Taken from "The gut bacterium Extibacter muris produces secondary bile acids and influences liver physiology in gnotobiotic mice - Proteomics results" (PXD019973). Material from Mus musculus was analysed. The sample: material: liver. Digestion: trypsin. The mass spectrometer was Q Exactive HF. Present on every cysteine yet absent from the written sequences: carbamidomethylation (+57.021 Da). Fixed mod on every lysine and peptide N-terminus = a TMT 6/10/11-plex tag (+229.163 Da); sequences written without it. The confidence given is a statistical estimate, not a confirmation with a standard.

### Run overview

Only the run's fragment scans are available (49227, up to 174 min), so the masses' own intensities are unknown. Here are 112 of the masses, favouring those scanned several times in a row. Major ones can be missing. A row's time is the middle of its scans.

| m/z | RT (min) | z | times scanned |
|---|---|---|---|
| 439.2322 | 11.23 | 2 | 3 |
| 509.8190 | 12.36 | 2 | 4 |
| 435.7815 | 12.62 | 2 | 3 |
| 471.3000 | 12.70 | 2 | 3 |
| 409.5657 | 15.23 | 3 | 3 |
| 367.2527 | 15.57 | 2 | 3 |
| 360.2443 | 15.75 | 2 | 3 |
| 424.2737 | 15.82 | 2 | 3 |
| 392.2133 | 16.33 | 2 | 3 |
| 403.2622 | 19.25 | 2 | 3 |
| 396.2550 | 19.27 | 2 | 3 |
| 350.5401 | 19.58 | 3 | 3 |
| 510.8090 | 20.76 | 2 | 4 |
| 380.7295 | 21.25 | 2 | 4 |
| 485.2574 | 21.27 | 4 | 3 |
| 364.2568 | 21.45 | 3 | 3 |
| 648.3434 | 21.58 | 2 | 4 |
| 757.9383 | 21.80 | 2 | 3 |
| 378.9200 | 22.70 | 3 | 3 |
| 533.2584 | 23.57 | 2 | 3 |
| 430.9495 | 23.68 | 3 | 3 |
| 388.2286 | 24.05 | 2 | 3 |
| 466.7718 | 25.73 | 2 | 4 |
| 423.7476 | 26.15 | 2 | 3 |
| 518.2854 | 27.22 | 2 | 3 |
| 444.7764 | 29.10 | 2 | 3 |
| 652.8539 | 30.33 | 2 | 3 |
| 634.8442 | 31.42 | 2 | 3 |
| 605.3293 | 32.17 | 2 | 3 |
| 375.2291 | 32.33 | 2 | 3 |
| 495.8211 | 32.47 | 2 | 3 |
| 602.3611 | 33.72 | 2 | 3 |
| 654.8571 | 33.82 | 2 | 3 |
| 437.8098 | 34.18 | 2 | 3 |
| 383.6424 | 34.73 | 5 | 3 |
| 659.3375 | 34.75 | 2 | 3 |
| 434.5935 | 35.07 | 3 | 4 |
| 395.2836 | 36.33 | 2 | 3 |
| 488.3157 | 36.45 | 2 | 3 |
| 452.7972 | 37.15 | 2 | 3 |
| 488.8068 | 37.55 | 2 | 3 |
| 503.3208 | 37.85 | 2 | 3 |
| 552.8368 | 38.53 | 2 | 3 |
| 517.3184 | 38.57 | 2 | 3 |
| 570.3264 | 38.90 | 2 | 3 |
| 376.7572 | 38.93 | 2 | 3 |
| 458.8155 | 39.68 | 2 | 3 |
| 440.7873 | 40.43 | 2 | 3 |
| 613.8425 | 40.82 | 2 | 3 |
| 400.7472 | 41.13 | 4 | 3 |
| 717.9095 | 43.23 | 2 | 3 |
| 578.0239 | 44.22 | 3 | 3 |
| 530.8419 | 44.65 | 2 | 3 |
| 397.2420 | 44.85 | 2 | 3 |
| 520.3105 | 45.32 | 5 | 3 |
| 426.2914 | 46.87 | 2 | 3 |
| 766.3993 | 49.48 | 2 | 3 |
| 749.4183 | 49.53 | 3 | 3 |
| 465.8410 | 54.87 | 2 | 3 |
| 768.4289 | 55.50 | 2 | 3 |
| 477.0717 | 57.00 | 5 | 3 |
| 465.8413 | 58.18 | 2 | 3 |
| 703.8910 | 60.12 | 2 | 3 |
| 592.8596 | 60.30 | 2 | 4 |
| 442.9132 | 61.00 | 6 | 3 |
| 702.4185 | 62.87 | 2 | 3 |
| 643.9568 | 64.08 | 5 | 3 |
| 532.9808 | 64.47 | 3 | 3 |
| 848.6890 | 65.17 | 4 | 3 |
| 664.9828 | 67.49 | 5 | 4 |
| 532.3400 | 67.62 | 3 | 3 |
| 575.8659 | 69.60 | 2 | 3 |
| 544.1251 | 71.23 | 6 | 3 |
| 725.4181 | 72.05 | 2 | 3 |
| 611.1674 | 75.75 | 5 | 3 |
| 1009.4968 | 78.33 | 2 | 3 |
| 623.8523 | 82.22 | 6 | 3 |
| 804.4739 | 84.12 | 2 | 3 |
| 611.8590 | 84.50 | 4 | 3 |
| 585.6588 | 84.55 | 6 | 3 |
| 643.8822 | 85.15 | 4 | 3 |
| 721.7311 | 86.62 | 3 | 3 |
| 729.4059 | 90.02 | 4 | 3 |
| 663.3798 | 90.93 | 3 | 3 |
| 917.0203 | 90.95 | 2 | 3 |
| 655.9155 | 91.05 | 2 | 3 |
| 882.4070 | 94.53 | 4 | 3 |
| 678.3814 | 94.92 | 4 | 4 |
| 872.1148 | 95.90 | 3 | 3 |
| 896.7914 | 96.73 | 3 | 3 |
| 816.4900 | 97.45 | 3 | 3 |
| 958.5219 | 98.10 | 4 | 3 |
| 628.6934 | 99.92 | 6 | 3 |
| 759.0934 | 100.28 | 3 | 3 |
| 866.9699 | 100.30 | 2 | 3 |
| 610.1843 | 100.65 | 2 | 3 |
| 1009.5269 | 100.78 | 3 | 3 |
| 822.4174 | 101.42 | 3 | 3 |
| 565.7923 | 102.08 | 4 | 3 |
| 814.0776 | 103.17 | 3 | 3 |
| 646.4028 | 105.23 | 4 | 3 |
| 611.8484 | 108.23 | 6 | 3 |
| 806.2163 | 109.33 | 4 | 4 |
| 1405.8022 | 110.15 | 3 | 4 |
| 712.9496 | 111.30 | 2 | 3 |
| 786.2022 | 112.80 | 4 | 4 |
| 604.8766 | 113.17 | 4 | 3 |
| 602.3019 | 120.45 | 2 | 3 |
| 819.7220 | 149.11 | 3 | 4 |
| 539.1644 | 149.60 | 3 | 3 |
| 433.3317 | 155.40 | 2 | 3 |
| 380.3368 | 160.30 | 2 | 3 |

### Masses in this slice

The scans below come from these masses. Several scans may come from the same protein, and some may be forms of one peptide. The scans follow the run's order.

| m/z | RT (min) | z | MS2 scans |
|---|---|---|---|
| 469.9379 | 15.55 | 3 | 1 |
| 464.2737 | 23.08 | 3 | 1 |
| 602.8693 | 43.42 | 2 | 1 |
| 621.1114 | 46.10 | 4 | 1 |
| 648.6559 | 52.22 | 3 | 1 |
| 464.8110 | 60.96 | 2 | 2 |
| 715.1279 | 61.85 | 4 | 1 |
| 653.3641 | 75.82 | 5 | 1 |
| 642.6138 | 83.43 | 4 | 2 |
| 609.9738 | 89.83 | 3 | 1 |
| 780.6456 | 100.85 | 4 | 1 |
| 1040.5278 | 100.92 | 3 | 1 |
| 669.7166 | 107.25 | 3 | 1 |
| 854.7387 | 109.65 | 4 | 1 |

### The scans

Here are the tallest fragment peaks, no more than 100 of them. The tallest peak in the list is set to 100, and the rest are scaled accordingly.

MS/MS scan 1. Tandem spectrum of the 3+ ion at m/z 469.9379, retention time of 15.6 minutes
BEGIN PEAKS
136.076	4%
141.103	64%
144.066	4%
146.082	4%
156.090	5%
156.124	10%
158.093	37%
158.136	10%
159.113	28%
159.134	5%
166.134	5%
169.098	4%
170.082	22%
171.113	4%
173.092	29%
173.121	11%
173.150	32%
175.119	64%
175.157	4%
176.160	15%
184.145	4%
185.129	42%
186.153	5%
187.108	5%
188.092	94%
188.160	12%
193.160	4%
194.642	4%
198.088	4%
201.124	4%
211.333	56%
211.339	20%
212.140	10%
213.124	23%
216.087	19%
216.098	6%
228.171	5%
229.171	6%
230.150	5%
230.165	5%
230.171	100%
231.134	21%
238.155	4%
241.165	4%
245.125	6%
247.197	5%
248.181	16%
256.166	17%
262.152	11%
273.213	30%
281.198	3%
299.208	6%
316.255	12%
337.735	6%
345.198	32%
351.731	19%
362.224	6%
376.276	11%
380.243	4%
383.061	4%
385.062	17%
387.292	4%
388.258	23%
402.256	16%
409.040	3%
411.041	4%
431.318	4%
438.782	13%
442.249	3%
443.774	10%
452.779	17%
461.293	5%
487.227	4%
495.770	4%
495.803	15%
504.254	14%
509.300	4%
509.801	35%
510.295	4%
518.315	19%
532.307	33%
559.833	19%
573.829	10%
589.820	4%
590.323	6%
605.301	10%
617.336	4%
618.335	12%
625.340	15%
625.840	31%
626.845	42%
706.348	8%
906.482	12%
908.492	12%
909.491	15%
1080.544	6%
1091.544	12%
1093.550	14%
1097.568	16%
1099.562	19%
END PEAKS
ID: DKTTNQSR
Chance of being right: 0.99
Source protein: DAZ-associated protein 1 (Dazap1, Q9JII5)
Explained peaks: {"175.119": "y1", "262.152": "y2", "504.254": "y4", "605.301": "y5", "706.348": "y6", "532.307": "y7^2", "345.198": "b1", "351.731": "b2^2", "402.256": "b3^2", "452.779": "b4^2", "509.801": "b5^2", "573.829": "b6^2", "158.093": "y1-NH3", "245.125": "y2-NH3", "487.227": "y4-NH3", "443.774": "b4-H2O^2", "230.171": "tag ion"}

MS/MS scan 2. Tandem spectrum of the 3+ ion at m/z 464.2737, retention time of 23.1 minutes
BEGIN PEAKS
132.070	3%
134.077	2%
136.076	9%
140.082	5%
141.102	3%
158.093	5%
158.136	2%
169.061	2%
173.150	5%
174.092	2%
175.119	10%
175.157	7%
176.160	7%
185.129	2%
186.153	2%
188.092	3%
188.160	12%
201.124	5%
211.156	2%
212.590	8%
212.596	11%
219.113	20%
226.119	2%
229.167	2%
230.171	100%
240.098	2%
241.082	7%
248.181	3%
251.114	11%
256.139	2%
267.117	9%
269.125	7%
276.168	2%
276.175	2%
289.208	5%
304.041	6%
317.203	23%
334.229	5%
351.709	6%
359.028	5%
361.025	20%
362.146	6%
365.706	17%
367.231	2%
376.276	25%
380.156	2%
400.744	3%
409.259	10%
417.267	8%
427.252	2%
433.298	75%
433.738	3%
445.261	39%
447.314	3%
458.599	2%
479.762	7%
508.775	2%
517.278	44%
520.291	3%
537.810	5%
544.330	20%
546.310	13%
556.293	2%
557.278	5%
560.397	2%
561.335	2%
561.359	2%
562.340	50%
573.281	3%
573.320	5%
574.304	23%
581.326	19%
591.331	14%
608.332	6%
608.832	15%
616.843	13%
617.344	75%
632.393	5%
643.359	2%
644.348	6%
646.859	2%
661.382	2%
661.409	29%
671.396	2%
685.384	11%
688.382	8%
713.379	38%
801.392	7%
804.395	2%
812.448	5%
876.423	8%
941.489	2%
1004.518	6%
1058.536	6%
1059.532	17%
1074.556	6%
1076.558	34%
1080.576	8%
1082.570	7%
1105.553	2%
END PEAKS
ID: SQERVEGK
Chance of being right: 0.99
Source protein: Argininosuccinate synthase (Ass1, P16460)
Explained peaks: {"376.276": "y1", "433.298": "y2", "562.340": "y3", "661.409": "y4", "409.259": "y5^2", "537.810": "y7^2", "317.203": "b1", "445.261": "b2", "574.304": "b3", "365.706": "b4^2", "479.762": "b6^2", "544.330": "y3-H2O", "400.744": "y5-NH3^2", "427.252": "b2-H2O", "556.293": "b3-H2O", "557.278": "b3-NH3", "713.379": "b4-NH3", "812.448": "b5-NH3", "941.489": "b6-NH3", "289.208": "a1", "417.267": "a2", "546.310": "a3", "458.599": "parent-NH3^3", "230.171": "tag ion"}

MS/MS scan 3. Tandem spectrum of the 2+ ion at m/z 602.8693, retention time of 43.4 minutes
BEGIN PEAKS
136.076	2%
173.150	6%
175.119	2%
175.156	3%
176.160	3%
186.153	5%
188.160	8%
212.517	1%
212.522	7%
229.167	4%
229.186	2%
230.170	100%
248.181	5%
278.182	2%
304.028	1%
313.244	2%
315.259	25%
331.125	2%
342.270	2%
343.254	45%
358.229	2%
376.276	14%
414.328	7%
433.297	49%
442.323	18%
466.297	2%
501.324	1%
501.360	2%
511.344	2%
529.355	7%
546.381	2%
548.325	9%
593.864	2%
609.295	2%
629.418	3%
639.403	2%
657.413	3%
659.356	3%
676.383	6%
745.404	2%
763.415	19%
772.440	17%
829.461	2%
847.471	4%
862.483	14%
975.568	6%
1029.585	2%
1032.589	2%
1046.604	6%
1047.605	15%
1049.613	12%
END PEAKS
ID: LVSQDGK
Chance of being right: 0.99
Source protein: Nucleolin (Ncl, P09405)
Explained peaks: {"376.276": "y1", "433.297": "y2", "548.325": "y3", "676.383": "y4", "763.415": "y5", "862.483": "y6", "343.254": "b1", "442.323": "b2", "529.355": "b3", "657.413": "b4", "772.440": "b5", "829.461": "b6", "659.356": "y4-NH3", "745.404": "y5-H2O", "511.344": "b3-H2O", "639.403": "b4-H2O", "315.259": "a1", "414.328": "a2", "501.360": "a3", "629.418": "a4", "593.864": "parent-H2O^2", "331.125": "internal SQD", "230.170": "tag ion"}

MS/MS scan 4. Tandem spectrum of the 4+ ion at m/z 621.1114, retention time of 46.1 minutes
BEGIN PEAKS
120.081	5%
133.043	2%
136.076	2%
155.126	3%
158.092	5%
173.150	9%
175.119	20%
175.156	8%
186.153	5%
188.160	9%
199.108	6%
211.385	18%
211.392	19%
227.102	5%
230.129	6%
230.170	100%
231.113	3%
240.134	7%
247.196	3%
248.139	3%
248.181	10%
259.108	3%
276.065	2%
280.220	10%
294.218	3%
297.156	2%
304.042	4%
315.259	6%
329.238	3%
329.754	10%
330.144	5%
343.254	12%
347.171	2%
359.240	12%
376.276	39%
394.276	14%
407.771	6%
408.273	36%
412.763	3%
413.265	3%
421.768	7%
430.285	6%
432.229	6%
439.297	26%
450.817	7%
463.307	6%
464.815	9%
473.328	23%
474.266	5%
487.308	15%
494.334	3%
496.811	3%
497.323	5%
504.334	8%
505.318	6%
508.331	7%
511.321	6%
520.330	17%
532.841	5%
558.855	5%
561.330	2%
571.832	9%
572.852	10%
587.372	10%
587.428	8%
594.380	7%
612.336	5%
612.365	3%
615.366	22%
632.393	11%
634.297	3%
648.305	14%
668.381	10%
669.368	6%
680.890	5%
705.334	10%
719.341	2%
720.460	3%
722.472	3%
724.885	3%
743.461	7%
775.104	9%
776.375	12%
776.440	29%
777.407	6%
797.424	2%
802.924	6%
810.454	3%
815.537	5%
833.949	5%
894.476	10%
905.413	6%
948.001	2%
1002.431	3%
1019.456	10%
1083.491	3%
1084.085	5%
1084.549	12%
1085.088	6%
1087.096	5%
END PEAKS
ID: KVELSESEEDKGSK
Chance of being right: 0.99
Source protein: Serine/arginine repetitive matrix protein 1 (Srrm1, Q52KI8)
Explained peaks: {"376.276": "y1", "463.307": "y2", "520.330": "y3", "439.297": "y4^2", "496.811": "y5^2", "561.330": "y6^2", "669.368": "y8^2", "777.407": "y10^2", "833.949": "y11^2", "948.001": "y13^2", "587.428": "b1", "294.218": "b1^2", "815.537": "b3", "408.273": "b3^2", "464.815": "b4^2", "508.331": "b5^2", "572.852": "b6^2", "680.890": "b8^2", "802.924": "b10^2", "724.885": "y9-H2O^2", "230.170": "tag ion"}

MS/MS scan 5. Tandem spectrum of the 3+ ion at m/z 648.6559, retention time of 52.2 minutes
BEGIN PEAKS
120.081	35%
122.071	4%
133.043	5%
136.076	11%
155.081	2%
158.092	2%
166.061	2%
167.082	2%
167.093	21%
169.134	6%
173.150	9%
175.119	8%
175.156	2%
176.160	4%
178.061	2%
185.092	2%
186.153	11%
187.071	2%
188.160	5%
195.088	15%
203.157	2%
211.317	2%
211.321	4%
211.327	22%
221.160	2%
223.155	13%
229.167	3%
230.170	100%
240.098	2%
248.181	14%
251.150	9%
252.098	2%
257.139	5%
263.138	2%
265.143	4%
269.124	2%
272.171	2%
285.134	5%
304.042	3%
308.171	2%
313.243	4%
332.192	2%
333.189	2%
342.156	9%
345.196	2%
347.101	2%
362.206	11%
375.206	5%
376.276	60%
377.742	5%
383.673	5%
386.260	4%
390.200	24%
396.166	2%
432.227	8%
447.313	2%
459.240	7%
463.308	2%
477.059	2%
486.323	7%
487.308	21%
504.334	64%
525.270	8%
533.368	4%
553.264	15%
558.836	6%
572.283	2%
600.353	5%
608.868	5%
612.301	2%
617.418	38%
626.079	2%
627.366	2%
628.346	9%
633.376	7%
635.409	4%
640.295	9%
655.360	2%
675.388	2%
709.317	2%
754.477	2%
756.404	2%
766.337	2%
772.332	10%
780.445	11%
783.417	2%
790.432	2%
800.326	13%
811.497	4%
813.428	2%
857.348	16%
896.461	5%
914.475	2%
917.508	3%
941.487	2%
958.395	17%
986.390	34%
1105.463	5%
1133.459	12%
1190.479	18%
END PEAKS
ID: CYSCGEFGHIQK
Chance of being right: 0.99
Source protein: CCHC-type zinc finger nucleic acid binding protein (Cnbp, P53996)
Explained peaks: {"376.276": "y1", "504.334": "y2", "617.418": "y3", "754.477": "y4", "377.742": "y4^2", "811.497": "y5", "390.200": "b1", "553.264": "b2", "640.295": "b3", "800.326": "b4", "857.348": "b5", "986.390": "b6", "1133.459": "b7", "1190.479": "b8", "486.323": "y2-H2O", "487.308": "y2-NH3", "362.206": "a1", "525.270": "a2", "612.301": "a3", "772.332": "a4", "958.395": "a6", "1105.463": "a7", "167.093": "internal GH-CO", "187.071": "internal GE", "195.088": "internal GH", "223.155": "internal HI-CO", "251.150": "internal HI", "308.171": "internal GHI", "342.156": "internal FGH", "347.101": "internal CGE", "120.081": "immonium F", "133.043": "immonium C(cam)", "136.076": "immonium Y", "230.170": "tag ion"}

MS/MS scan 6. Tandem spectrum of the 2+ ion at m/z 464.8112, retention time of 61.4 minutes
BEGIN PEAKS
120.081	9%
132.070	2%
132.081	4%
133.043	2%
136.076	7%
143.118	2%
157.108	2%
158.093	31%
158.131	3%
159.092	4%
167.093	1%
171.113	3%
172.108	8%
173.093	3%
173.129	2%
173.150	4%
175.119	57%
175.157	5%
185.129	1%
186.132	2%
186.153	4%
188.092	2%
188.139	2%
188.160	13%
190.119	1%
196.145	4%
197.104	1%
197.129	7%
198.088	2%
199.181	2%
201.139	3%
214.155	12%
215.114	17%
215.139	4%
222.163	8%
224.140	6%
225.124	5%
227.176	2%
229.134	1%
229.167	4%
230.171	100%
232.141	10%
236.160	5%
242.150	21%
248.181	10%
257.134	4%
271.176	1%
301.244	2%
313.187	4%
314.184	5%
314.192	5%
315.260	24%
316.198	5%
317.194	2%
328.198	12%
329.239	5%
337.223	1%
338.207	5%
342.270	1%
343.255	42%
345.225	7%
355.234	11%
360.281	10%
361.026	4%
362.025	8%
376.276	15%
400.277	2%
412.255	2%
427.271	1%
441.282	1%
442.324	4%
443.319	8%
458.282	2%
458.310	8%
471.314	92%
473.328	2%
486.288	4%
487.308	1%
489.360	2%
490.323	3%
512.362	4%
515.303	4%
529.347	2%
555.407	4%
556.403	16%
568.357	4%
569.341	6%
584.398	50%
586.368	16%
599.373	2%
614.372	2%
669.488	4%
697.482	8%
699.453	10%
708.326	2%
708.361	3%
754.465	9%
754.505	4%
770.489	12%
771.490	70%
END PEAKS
ID: LAGLIGR
Chance of being right: 0.40
Competing matches: LAGLLGR (confidence 0.40); something unlisted (confidence 0.20)
Source protein: Bone morphogenetic protein 7 (Bmp7, P23359) (or a close relative), if the peptide is right
Explained peaks (first sequence): {"175.119": "y1", "232.141": "y2", "345.225": "y3", "458.310": "y4", "586.368": "y6", "343.255": "b1", "471.314": "b3", "584.398": "b4", "697.482": "b5", "754.505": "b6", "157.108": "y1-H2O", "158.093": "y1-NH3", "215.114": "y2-NH3", "328.198": "y3-NH3", "441.282": "y4-NH3", "569.341": "y6-NH3", "315.260": "a1", "443.319": "a3", "556.403": "a4", "669.488": "a5", "143.118": "internal GL-CO", "171.113": "internal GL", "199.181": "internal LI-CO", "227.176": "internal LI", "242.150": "internal AGL", "355.234": "internal AGLI", "230.171": "tag ion"}

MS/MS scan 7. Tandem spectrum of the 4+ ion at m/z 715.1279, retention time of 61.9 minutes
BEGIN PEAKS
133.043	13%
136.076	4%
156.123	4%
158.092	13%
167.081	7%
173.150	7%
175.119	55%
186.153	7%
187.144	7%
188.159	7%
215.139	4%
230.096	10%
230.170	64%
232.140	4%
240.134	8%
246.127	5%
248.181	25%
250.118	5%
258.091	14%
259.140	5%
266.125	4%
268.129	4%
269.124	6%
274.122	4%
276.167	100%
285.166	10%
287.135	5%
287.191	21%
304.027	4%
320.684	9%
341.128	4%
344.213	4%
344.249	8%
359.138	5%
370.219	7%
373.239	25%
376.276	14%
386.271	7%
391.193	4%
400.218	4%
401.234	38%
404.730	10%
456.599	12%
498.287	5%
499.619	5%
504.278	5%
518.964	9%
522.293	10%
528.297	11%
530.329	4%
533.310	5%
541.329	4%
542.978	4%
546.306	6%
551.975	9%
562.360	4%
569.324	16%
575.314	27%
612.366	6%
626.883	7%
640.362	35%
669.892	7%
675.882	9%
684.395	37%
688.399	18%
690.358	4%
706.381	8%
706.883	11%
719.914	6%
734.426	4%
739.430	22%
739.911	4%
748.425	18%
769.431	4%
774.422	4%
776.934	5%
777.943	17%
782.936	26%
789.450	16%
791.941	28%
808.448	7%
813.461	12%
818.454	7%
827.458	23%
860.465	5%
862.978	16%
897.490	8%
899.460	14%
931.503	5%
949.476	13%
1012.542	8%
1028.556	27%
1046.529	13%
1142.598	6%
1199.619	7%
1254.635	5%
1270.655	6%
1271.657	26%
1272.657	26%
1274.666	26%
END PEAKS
ID: RPKPWEDAGSAASPCTIALDTR
Chance of being right: 0.99
Source protein: Peroxisomal biogenesis factor 39 (Pex39, Q9D727)
Explained peaks: {"175.119": "y1", "276.167": "y2", "391.193": "y3", "504.278": "y4", "575.314": "y5", "688.399": "y6", "789.450": "y7", "949.476": "y8", "1046.529": "y9", "386.271": "b1", "562.360": "b5^2", "626.883": "b6^2", "684.395": "b7^2", "456.599": "b7^3", "719.914": "b8^2", "748.425": "b9^2", "791.941": "b10^2", "528.297": "b10^3", "827.458": "b11^2", "551.975": "b11^3", "862.978": "b12^2", "690.358": "b15^3", "158.092": "y1-NH3", "259.140": "y2-NH3", "675.882": "b7-NH3^2", "739.911": "b9-NH3^2", "782.936": "b10-H2O^2", "818.454": "b11-H2O^2", "897.490": "b13-H2O^2", "187.144": "internal TI-CO", "215.139": "internal TI", "230.096": "internal PC-CO", "258.091": "internal PC", "287.135": "internal AGSA", "341.128": "internal PCT-H2O", "359.138": "internal PCT", "133.043": "immonium C(cam)", "230.170": "tag ion"}
Probably co-isolated: GNPAAVCLLER, charge 2, m/z 714.90; its peaks: b2 401.234, b3 498.287, y4 530.329, b4 569.324, b5 640.362, b6 739.430, y7 860.465, b7 899.460, y8 931.503, b8 1012.542, y9 1028.556, y10 1142.598

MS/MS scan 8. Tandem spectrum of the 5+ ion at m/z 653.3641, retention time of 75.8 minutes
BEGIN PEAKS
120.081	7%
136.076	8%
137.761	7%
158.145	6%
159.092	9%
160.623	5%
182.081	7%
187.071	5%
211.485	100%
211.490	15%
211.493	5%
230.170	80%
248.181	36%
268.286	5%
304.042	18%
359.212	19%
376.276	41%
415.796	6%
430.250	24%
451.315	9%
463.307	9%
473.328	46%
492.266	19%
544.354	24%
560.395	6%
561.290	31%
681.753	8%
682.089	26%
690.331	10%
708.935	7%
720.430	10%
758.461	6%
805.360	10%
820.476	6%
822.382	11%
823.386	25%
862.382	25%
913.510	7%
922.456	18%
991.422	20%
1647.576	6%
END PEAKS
ID: EAMEDGEIDGNKVTLDWAKPK
Chance of being right: 0.99
Source protein: Nucleolin (Ncl, P09405)
Explained peaks: {"376.276": "y1", "473.328": "y2", "415.796": "y3^2", "451.315": "y4^2", "544.354": "y5^2", "708.935": "y8^2", "758.461": "y9^2", "682.089": "y12^3", "720.430": "y13^3", "359.212": "b1", "430.250": "b2", "561.290": "b3", "690.331": "b4", "805.360": "b5", "862.382": "b6", "991.422": "b7", "187.071": "internal GE", "159.092": "immonium W", "230.170": "tag ion"}

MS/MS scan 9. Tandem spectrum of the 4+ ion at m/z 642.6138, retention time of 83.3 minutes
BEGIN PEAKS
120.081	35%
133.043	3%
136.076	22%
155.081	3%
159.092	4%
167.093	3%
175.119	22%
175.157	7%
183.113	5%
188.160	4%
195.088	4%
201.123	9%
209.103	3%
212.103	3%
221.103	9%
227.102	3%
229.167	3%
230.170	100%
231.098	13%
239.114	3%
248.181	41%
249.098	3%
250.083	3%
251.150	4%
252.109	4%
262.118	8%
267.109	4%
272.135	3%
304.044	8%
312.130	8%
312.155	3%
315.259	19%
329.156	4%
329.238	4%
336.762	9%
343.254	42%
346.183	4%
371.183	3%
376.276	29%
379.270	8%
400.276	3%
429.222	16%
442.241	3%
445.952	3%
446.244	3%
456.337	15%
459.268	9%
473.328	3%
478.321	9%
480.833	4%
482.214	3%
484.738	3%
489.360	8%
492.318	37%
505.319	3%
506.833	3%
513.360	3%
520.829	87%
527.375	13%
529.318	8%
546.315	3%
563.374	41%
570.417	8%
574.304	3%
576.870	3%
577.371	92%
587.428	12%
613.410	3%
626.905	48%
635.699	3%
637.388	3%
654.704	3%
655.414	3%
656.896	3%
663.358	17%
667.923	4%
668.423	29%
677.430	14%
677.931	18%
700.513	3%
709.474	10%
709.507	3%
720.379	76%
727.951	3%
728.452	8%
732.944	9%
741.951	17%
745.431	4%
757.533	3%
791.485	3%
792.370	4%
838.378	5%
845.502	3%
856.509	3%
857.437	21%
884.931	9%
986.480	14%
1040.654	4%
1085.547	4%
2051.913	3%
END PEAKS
ID: KIGPEGLVTEVEHGGFLGNR
Chance of being right: 0.99
Source protein: Pyruvate kinase PKLR (Pklr, P53657)
Explained peaks: {"175.119": "y1", "346.183": "y3", "459.268": "y4", "663.358": "y6", "720.379": "y7", "857.437": "y8", "429.222": "y8^2", "986.480": "y9", "1085.547": "y10", "587.428": "b1", "700.513": "b2", "757.533": "b3", "379.270": "b3^2", "492.318": "b5^2", "1040.654": "b6", "520.829": "b6^2", "577.371": "b7^2", "626.905": "b8^2", "677.430": "b9^2", "741.951": "b10^2", "791.485": "b11^2", "635.699": "b14^3", "654.704": "b15^3", "272.135": "y2-NH3", "329.156": "y3-NH3", "442.241": "y4-NH3", "484.738": "y9-H2O^2", "668.423": "b9-H2O^2", "732.944": "b10-H2O^2", "155.081": "internal GP", "167.093": "internal HG-CO", "183.113": "internal VT-H2O", "195.088": "internal HG", "201.123": "internal VT", "227.102": "internal PE", "231.098": "internal TE", "239.114": "internal EH-CO", "249.098": "internal EH-H2O", "252.109": "internal HGG", "262.118": "internal GGF", "267.109": "internal EH", "120.081": "immonium F", "230.170": "tag ion", "677.931": "b9^2 M+1"}

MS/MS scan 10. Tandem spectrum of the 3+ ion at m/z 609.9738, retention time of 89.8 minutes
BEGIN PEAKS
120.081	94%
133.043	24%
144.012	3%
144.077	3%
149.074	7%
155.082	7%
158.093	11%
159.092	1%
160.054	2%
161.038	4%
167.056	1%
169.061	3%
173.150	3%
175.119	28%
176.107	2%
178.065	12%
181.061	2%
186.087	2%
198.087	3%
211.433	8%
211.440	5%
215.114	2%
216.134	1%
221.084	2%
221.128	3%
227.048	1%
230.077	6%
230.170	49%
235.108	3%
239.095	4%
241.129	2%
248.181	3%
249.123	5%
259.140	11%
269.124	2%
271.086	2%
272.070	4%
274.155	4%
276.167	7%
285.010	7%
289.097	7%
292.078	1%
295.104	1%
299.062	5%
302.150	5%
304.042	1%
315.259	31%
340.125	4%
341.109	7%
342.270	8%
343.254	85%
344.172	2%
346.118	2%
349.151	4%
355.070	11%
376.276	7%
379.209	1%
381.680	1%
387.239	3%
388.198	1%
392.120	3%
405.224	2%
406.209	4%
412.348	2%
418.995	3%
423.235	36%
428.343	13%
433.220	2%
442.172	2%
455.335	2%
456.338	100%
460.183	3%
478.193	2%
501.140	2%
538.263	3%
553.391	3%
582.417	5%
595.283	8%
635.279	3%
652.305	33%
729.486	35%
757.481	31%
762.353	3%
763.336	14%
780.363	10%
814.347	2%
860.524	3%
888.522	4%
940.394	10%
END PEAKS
ID: IIPGFMCQGGDFTR
Chance of being right: 0.99
Source protein: Peptidyl-prolyl cis-trans isomerase A (Ppia, P17742)
Explained peaks: {"175.119": "y1", "276.167": "y2", "423.235": "y3", "538.263": "y4", "595.283": "y5", "652.305": "y6", "780.363": "y7", "940.394": "y8", "343.254": "b1", "456.338": "b2", "553.391": "b3", "757.481": "b5", "888.522": "b6", "158.093": "y1-NH3", "259.140": "y2-NH3", "405.224": "y3-H2O", "406.209": "y3-NH3", "635.279": "y6-NH3", "762.353": "y7-H2O", "763.336": "y7-NH3", "381.680": "y7-H2O^2", "315.259": "a1", "428.343": "a2", "729.486": "a5", "860.524": "a6", "155.082": "internal PG", "186.087": "internal QG", "221.128": "internal FT-CO", "230.077": "internal GGD", "249.123": "internal FT", "289.097": "internal CQ", "292.078": "internal MC", "302.150": "internal PGF", "346.118": "internal CQG", "120.081": "immonium F", "133.043": "immonium C(cam)", "230.170": "tag ion"}

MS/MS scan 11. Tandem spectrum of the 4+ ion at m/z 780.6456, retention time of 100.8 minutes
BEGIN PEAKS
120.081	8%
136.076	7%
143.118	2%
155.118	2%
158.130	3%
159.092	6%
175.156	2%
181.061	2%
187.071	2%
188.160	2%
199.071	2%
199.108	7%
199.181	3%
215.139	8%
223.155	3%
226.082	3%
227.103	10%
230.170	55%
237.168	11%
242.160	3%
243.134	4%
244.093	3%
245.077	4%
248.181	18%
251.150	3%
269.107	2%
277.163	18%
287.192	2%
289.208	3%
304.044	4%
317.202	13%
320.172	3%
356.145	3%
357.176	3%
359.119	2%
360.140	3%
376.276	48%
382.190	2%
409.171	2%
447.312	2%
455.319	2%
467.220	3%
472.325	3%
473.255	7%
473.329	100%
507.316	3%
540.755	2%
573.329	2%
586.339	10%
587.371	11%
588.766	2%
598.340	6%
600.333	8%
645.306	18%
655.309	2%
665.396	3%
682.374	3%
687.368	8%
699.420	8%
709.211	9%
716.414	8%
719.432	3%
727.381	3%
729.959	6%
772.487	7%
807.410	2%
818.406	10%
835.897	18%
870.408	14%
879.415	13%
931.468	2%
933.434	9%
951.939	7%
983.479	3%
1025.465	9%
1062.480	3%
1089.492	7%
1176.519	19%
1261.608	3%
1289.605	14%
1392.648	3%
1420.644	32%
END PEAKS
ID: SPWSMDENLMHISYEAGILENPK
Chance of being right: 0.99
Source protein: Argininosuccinate synthase (Ass1, P16460)
Explained peaks: {"376.276": "y1", "473.329": "y2", "237.168": "y2^2", "587.371": "y3", "716.414": "y4", "317.202": "b1", "600.333": "b3", "687.368": "b4", "818.406": "b5", "933.434": "b6", "1062.480": "b7", "1176.519": "b8", "1289.605": "b9", "1420.644": "b10", "835.897": "b12^2", "879.415": "b13^2", "1025.465": "b15^2", "1089.492": "b17^2", "455.319": "y2-H2O", "870.408": "b13-H2O^2", "951.939": "b14-H2O^2", "289.208": "a1", "1261.608": "a9", "1392.648": "a10", "215.139": "internal LE-CO", "223.155": "internal HI-CO", "226.082": "internal EN-H2O", "243.134": "internal LE", "244.093": "internal EN", "245.077": "internal DE", "251.150": "internal HI", "269.107": "internal MH", "357.176": "internal ENL", "359.119": "internal DEN", "382.190": "internal LMH", "136.076": "immonium Y", "159.092": "immonium W", "230.170": "tag ion"}

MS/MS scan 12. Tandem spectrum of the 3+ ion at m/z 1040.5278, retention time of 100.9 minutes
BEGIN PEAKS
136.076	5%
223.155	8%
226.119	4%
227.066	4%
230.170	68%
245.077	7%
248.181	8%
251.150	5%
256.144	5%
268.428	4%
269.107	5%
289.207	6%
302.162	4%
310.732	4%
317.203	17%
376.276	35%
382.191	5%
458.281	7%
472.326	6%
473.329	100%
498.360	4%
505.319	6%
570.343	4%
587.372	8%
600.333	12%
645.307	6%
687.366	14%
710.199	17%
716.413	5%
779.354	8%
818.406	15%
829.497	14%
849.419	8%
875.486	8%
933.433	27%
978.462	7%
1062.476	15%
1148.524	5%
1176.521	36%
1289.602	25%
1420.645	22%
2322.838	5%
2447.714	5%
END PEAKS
Same neutral mass as scan 11, at another charge and at about the same time. Recurring here: scan 11's b7, b8, b9, b10, y1, y2, y3 and y4.
ID: SPWSMDENLMHISYEAGILENPK
Chance of being right: 0.99
Source protein: Argininosuccinate synthase (Ass1, P16460)
Explained peaks: {"376.276": "y1", "473.329": "y2", "587.372": "y3", "716.413": "y4", "829.497": "y5", "317.203": "b1", "600.333": "b3", "687.366": "b4", "818.406": "b5", "933.433": "b6", "1062.476": "b7", "1176.521": "b8", "1289.602": "b9", "1420.645": "b10", "779.354": "b11^2", "570.343": "y3-NH3", "289.207": "a1", "1148.524": "a8", "223.155": "internal HI-CO", "227.066": "internal DE-H2O", "245.077": "internal DE", "251.150": "internal HI", "269.107": "internal MH", "382.191": "internal LMH", "136.076": "immonium Y", "230.170": "tag ion"}

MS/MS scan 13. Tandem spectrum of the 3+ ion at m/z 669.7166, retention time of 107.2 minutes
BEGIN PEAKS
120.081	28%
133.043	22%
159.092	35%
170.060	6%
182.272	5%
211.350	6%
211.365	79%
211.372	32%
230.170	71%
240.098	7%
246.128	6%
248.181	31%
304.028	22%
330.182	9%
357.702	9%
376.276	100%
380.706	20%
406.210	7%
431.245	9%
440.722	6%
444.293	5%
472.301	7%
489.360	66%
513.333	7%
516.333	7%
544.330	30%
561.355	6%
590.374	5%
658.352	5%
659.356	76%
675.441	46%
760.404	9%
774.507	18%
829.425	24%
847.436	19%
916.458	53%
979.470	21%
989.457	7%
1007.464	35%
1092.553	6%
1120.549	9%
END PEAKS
ID: SGGLDTSCILVWLK
Chance of being right: 0.99
Source protein: Argininosuccinate synthase (Ass1, P16460)
Explained peaks: {"376.276": "y1", "489.360": "y2", "675.441": "y3", "774.507": "y4", "431.245": "b3", "544.330": "b4", "659.356": "b5", "760.404": "b6", "847.436": "b7", "1007.464": "b8", "1120.549": "b9", "829.425": "b7-H2O", "989.457": "b8-H2O", "516.333": "a4", "979.470": "a8", "1092.553": "a9", "133.043": "immonium C(cam)", "159.092": "immonium W", "230.170": "tag ion"}

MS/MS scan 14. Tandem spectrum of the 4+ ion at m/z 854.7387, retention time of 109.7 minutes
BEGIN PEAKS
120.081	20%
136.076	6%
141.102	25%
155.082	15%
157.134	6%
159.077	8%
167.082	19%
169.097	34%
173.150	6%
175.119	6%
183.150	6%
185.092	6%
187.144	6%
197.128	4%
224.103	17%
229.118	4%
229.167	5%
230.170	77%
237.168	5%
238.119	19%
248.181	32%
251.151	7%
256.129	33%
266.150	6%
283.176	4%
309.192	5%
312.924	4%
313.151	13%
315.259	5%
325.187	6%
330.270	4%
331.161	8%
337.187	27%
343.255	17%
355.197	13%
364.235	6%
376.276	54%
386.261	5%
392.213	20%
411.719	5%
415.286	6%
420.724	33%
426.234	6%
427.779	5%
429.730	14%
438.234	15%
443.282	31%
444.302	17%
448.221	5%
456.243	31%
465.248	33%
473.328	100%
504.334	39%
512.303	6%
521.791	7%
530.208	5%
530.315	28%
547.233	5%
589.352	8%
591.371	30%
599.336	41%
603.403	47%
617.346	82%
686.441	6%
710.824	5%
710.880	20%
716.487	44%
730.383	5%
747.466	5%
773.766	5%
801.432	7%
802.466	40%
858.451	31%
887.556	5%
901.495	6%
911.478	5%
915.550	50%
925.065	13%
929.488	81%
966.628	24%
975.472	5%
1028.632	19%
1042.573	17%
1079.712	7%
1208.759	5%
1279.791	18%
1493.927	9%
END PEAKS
ID: GGVSSPSGALASAEPAPASVTLAELLHLVQK
Chance of being right: 0.99
Source protein: Peroxisomal biogenesis factor 39 (Pex39, Q9D727)
Explained peaks: {"376.276": "y1", "504.334": "y2", "603.403": "y3", "716.487": "y4", "966.628": "y6", "1079.712": "y7", "1208.759": "y8", "1279.791": "y9", "1493.927": "y11", "747.466": "y11^2", "443.282": "b3", "530.315": "b4", "617.346": "b5", "801.432": "b7", "858.451": "b8", "929.488": "b9", "1042.573": "b10", "915.550": "y15-H2O^2", "512.303": "b4-H2O", "599.336": "b5-H2O", "911.478": "b9-H2O", "415.286": "a3", "589.352": "a5", "901.495": "a9", "141.102": "internal PA-CO", "159.077": "internal AS", "167.082": "internal SP-H2O", "169.097": "internal PA", "185.092": "internal SP", "238.119": "internal PAS-H2O", "251.151": "internal LH", "256.129": "internal PAS", "266.150": "internal PAP", "313.151": "internal PSGA", "331.161": "internal GVSS", "337.187": "internal PAPA", "355.197": "internal PASV", "364.235": "internal LLH", "426.234": "internal PSGAL", "456.243": "internal PASVT", "230.170": "tag ion"}

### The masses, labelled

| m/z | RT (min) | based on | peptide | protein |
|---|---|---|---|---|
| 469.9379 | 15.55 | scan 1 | DKTTNQSR | Dazap1 |
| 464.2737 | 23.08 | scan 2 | SQERVEGK | Ass1 |
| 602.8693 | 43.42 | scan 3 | LVSQDGK | Ncl |
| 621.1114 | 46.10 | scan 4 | KVELSESEEDKGSK | Srrm1 |
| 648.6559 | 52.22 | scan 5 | CYSCGEFGHIQK | Cnbp |
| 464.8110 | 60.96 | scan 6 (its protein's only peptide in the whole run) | LAGLIGR (only a guess) | Bmp7 (or a close relative), if the peptide is right (rests on one peptide) |
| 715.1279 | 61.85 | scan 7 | RPKPWEDAGSAASPCTIALDTR | Pex39 |
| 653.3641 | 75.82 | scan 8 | EAMEDGEIDGNKVTLDWAKPK | Ncl |
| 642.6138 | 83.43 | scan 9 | KIGPEGLVTEVEHGGFLGNR | Pklr |
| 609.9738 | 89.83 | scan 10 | IIPGFMCQGGDFTR | Ppia |
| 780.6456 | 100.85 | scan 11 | SPWSMDENLMHISYEAGILENPK | Ass1 |
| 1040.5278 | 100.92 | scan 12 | SPWSMDENLMHISYEAGILENPK | Ass1 |
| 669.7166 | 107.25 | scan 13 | SGGLDTSCILVWLK | Ass1 |
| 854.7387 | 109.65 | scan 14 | GGVSSPSGALASAEPAPASVTLAELLHLVQK | Pex39 |

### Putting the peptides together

- Scans 2, 11, 12 and 13: 3 peptides of Argininosuccinate synthase (Ass1, P16460). These scans cover residues 12-25, 177-199 and 341-348 of its 412 residues.
- Scans 3 and 8: 2 peptides of Nucleolin (Ncl, P09405). These scans cover residues 423-429 and 625-645 of its 707 residues.
- Scans 7 and 14: 2 peptides of Peroxisomal biogenesis factor 39 (Pex39, Q9D727). These scans cover residues 11-41 and 68-89 of its 114 residues.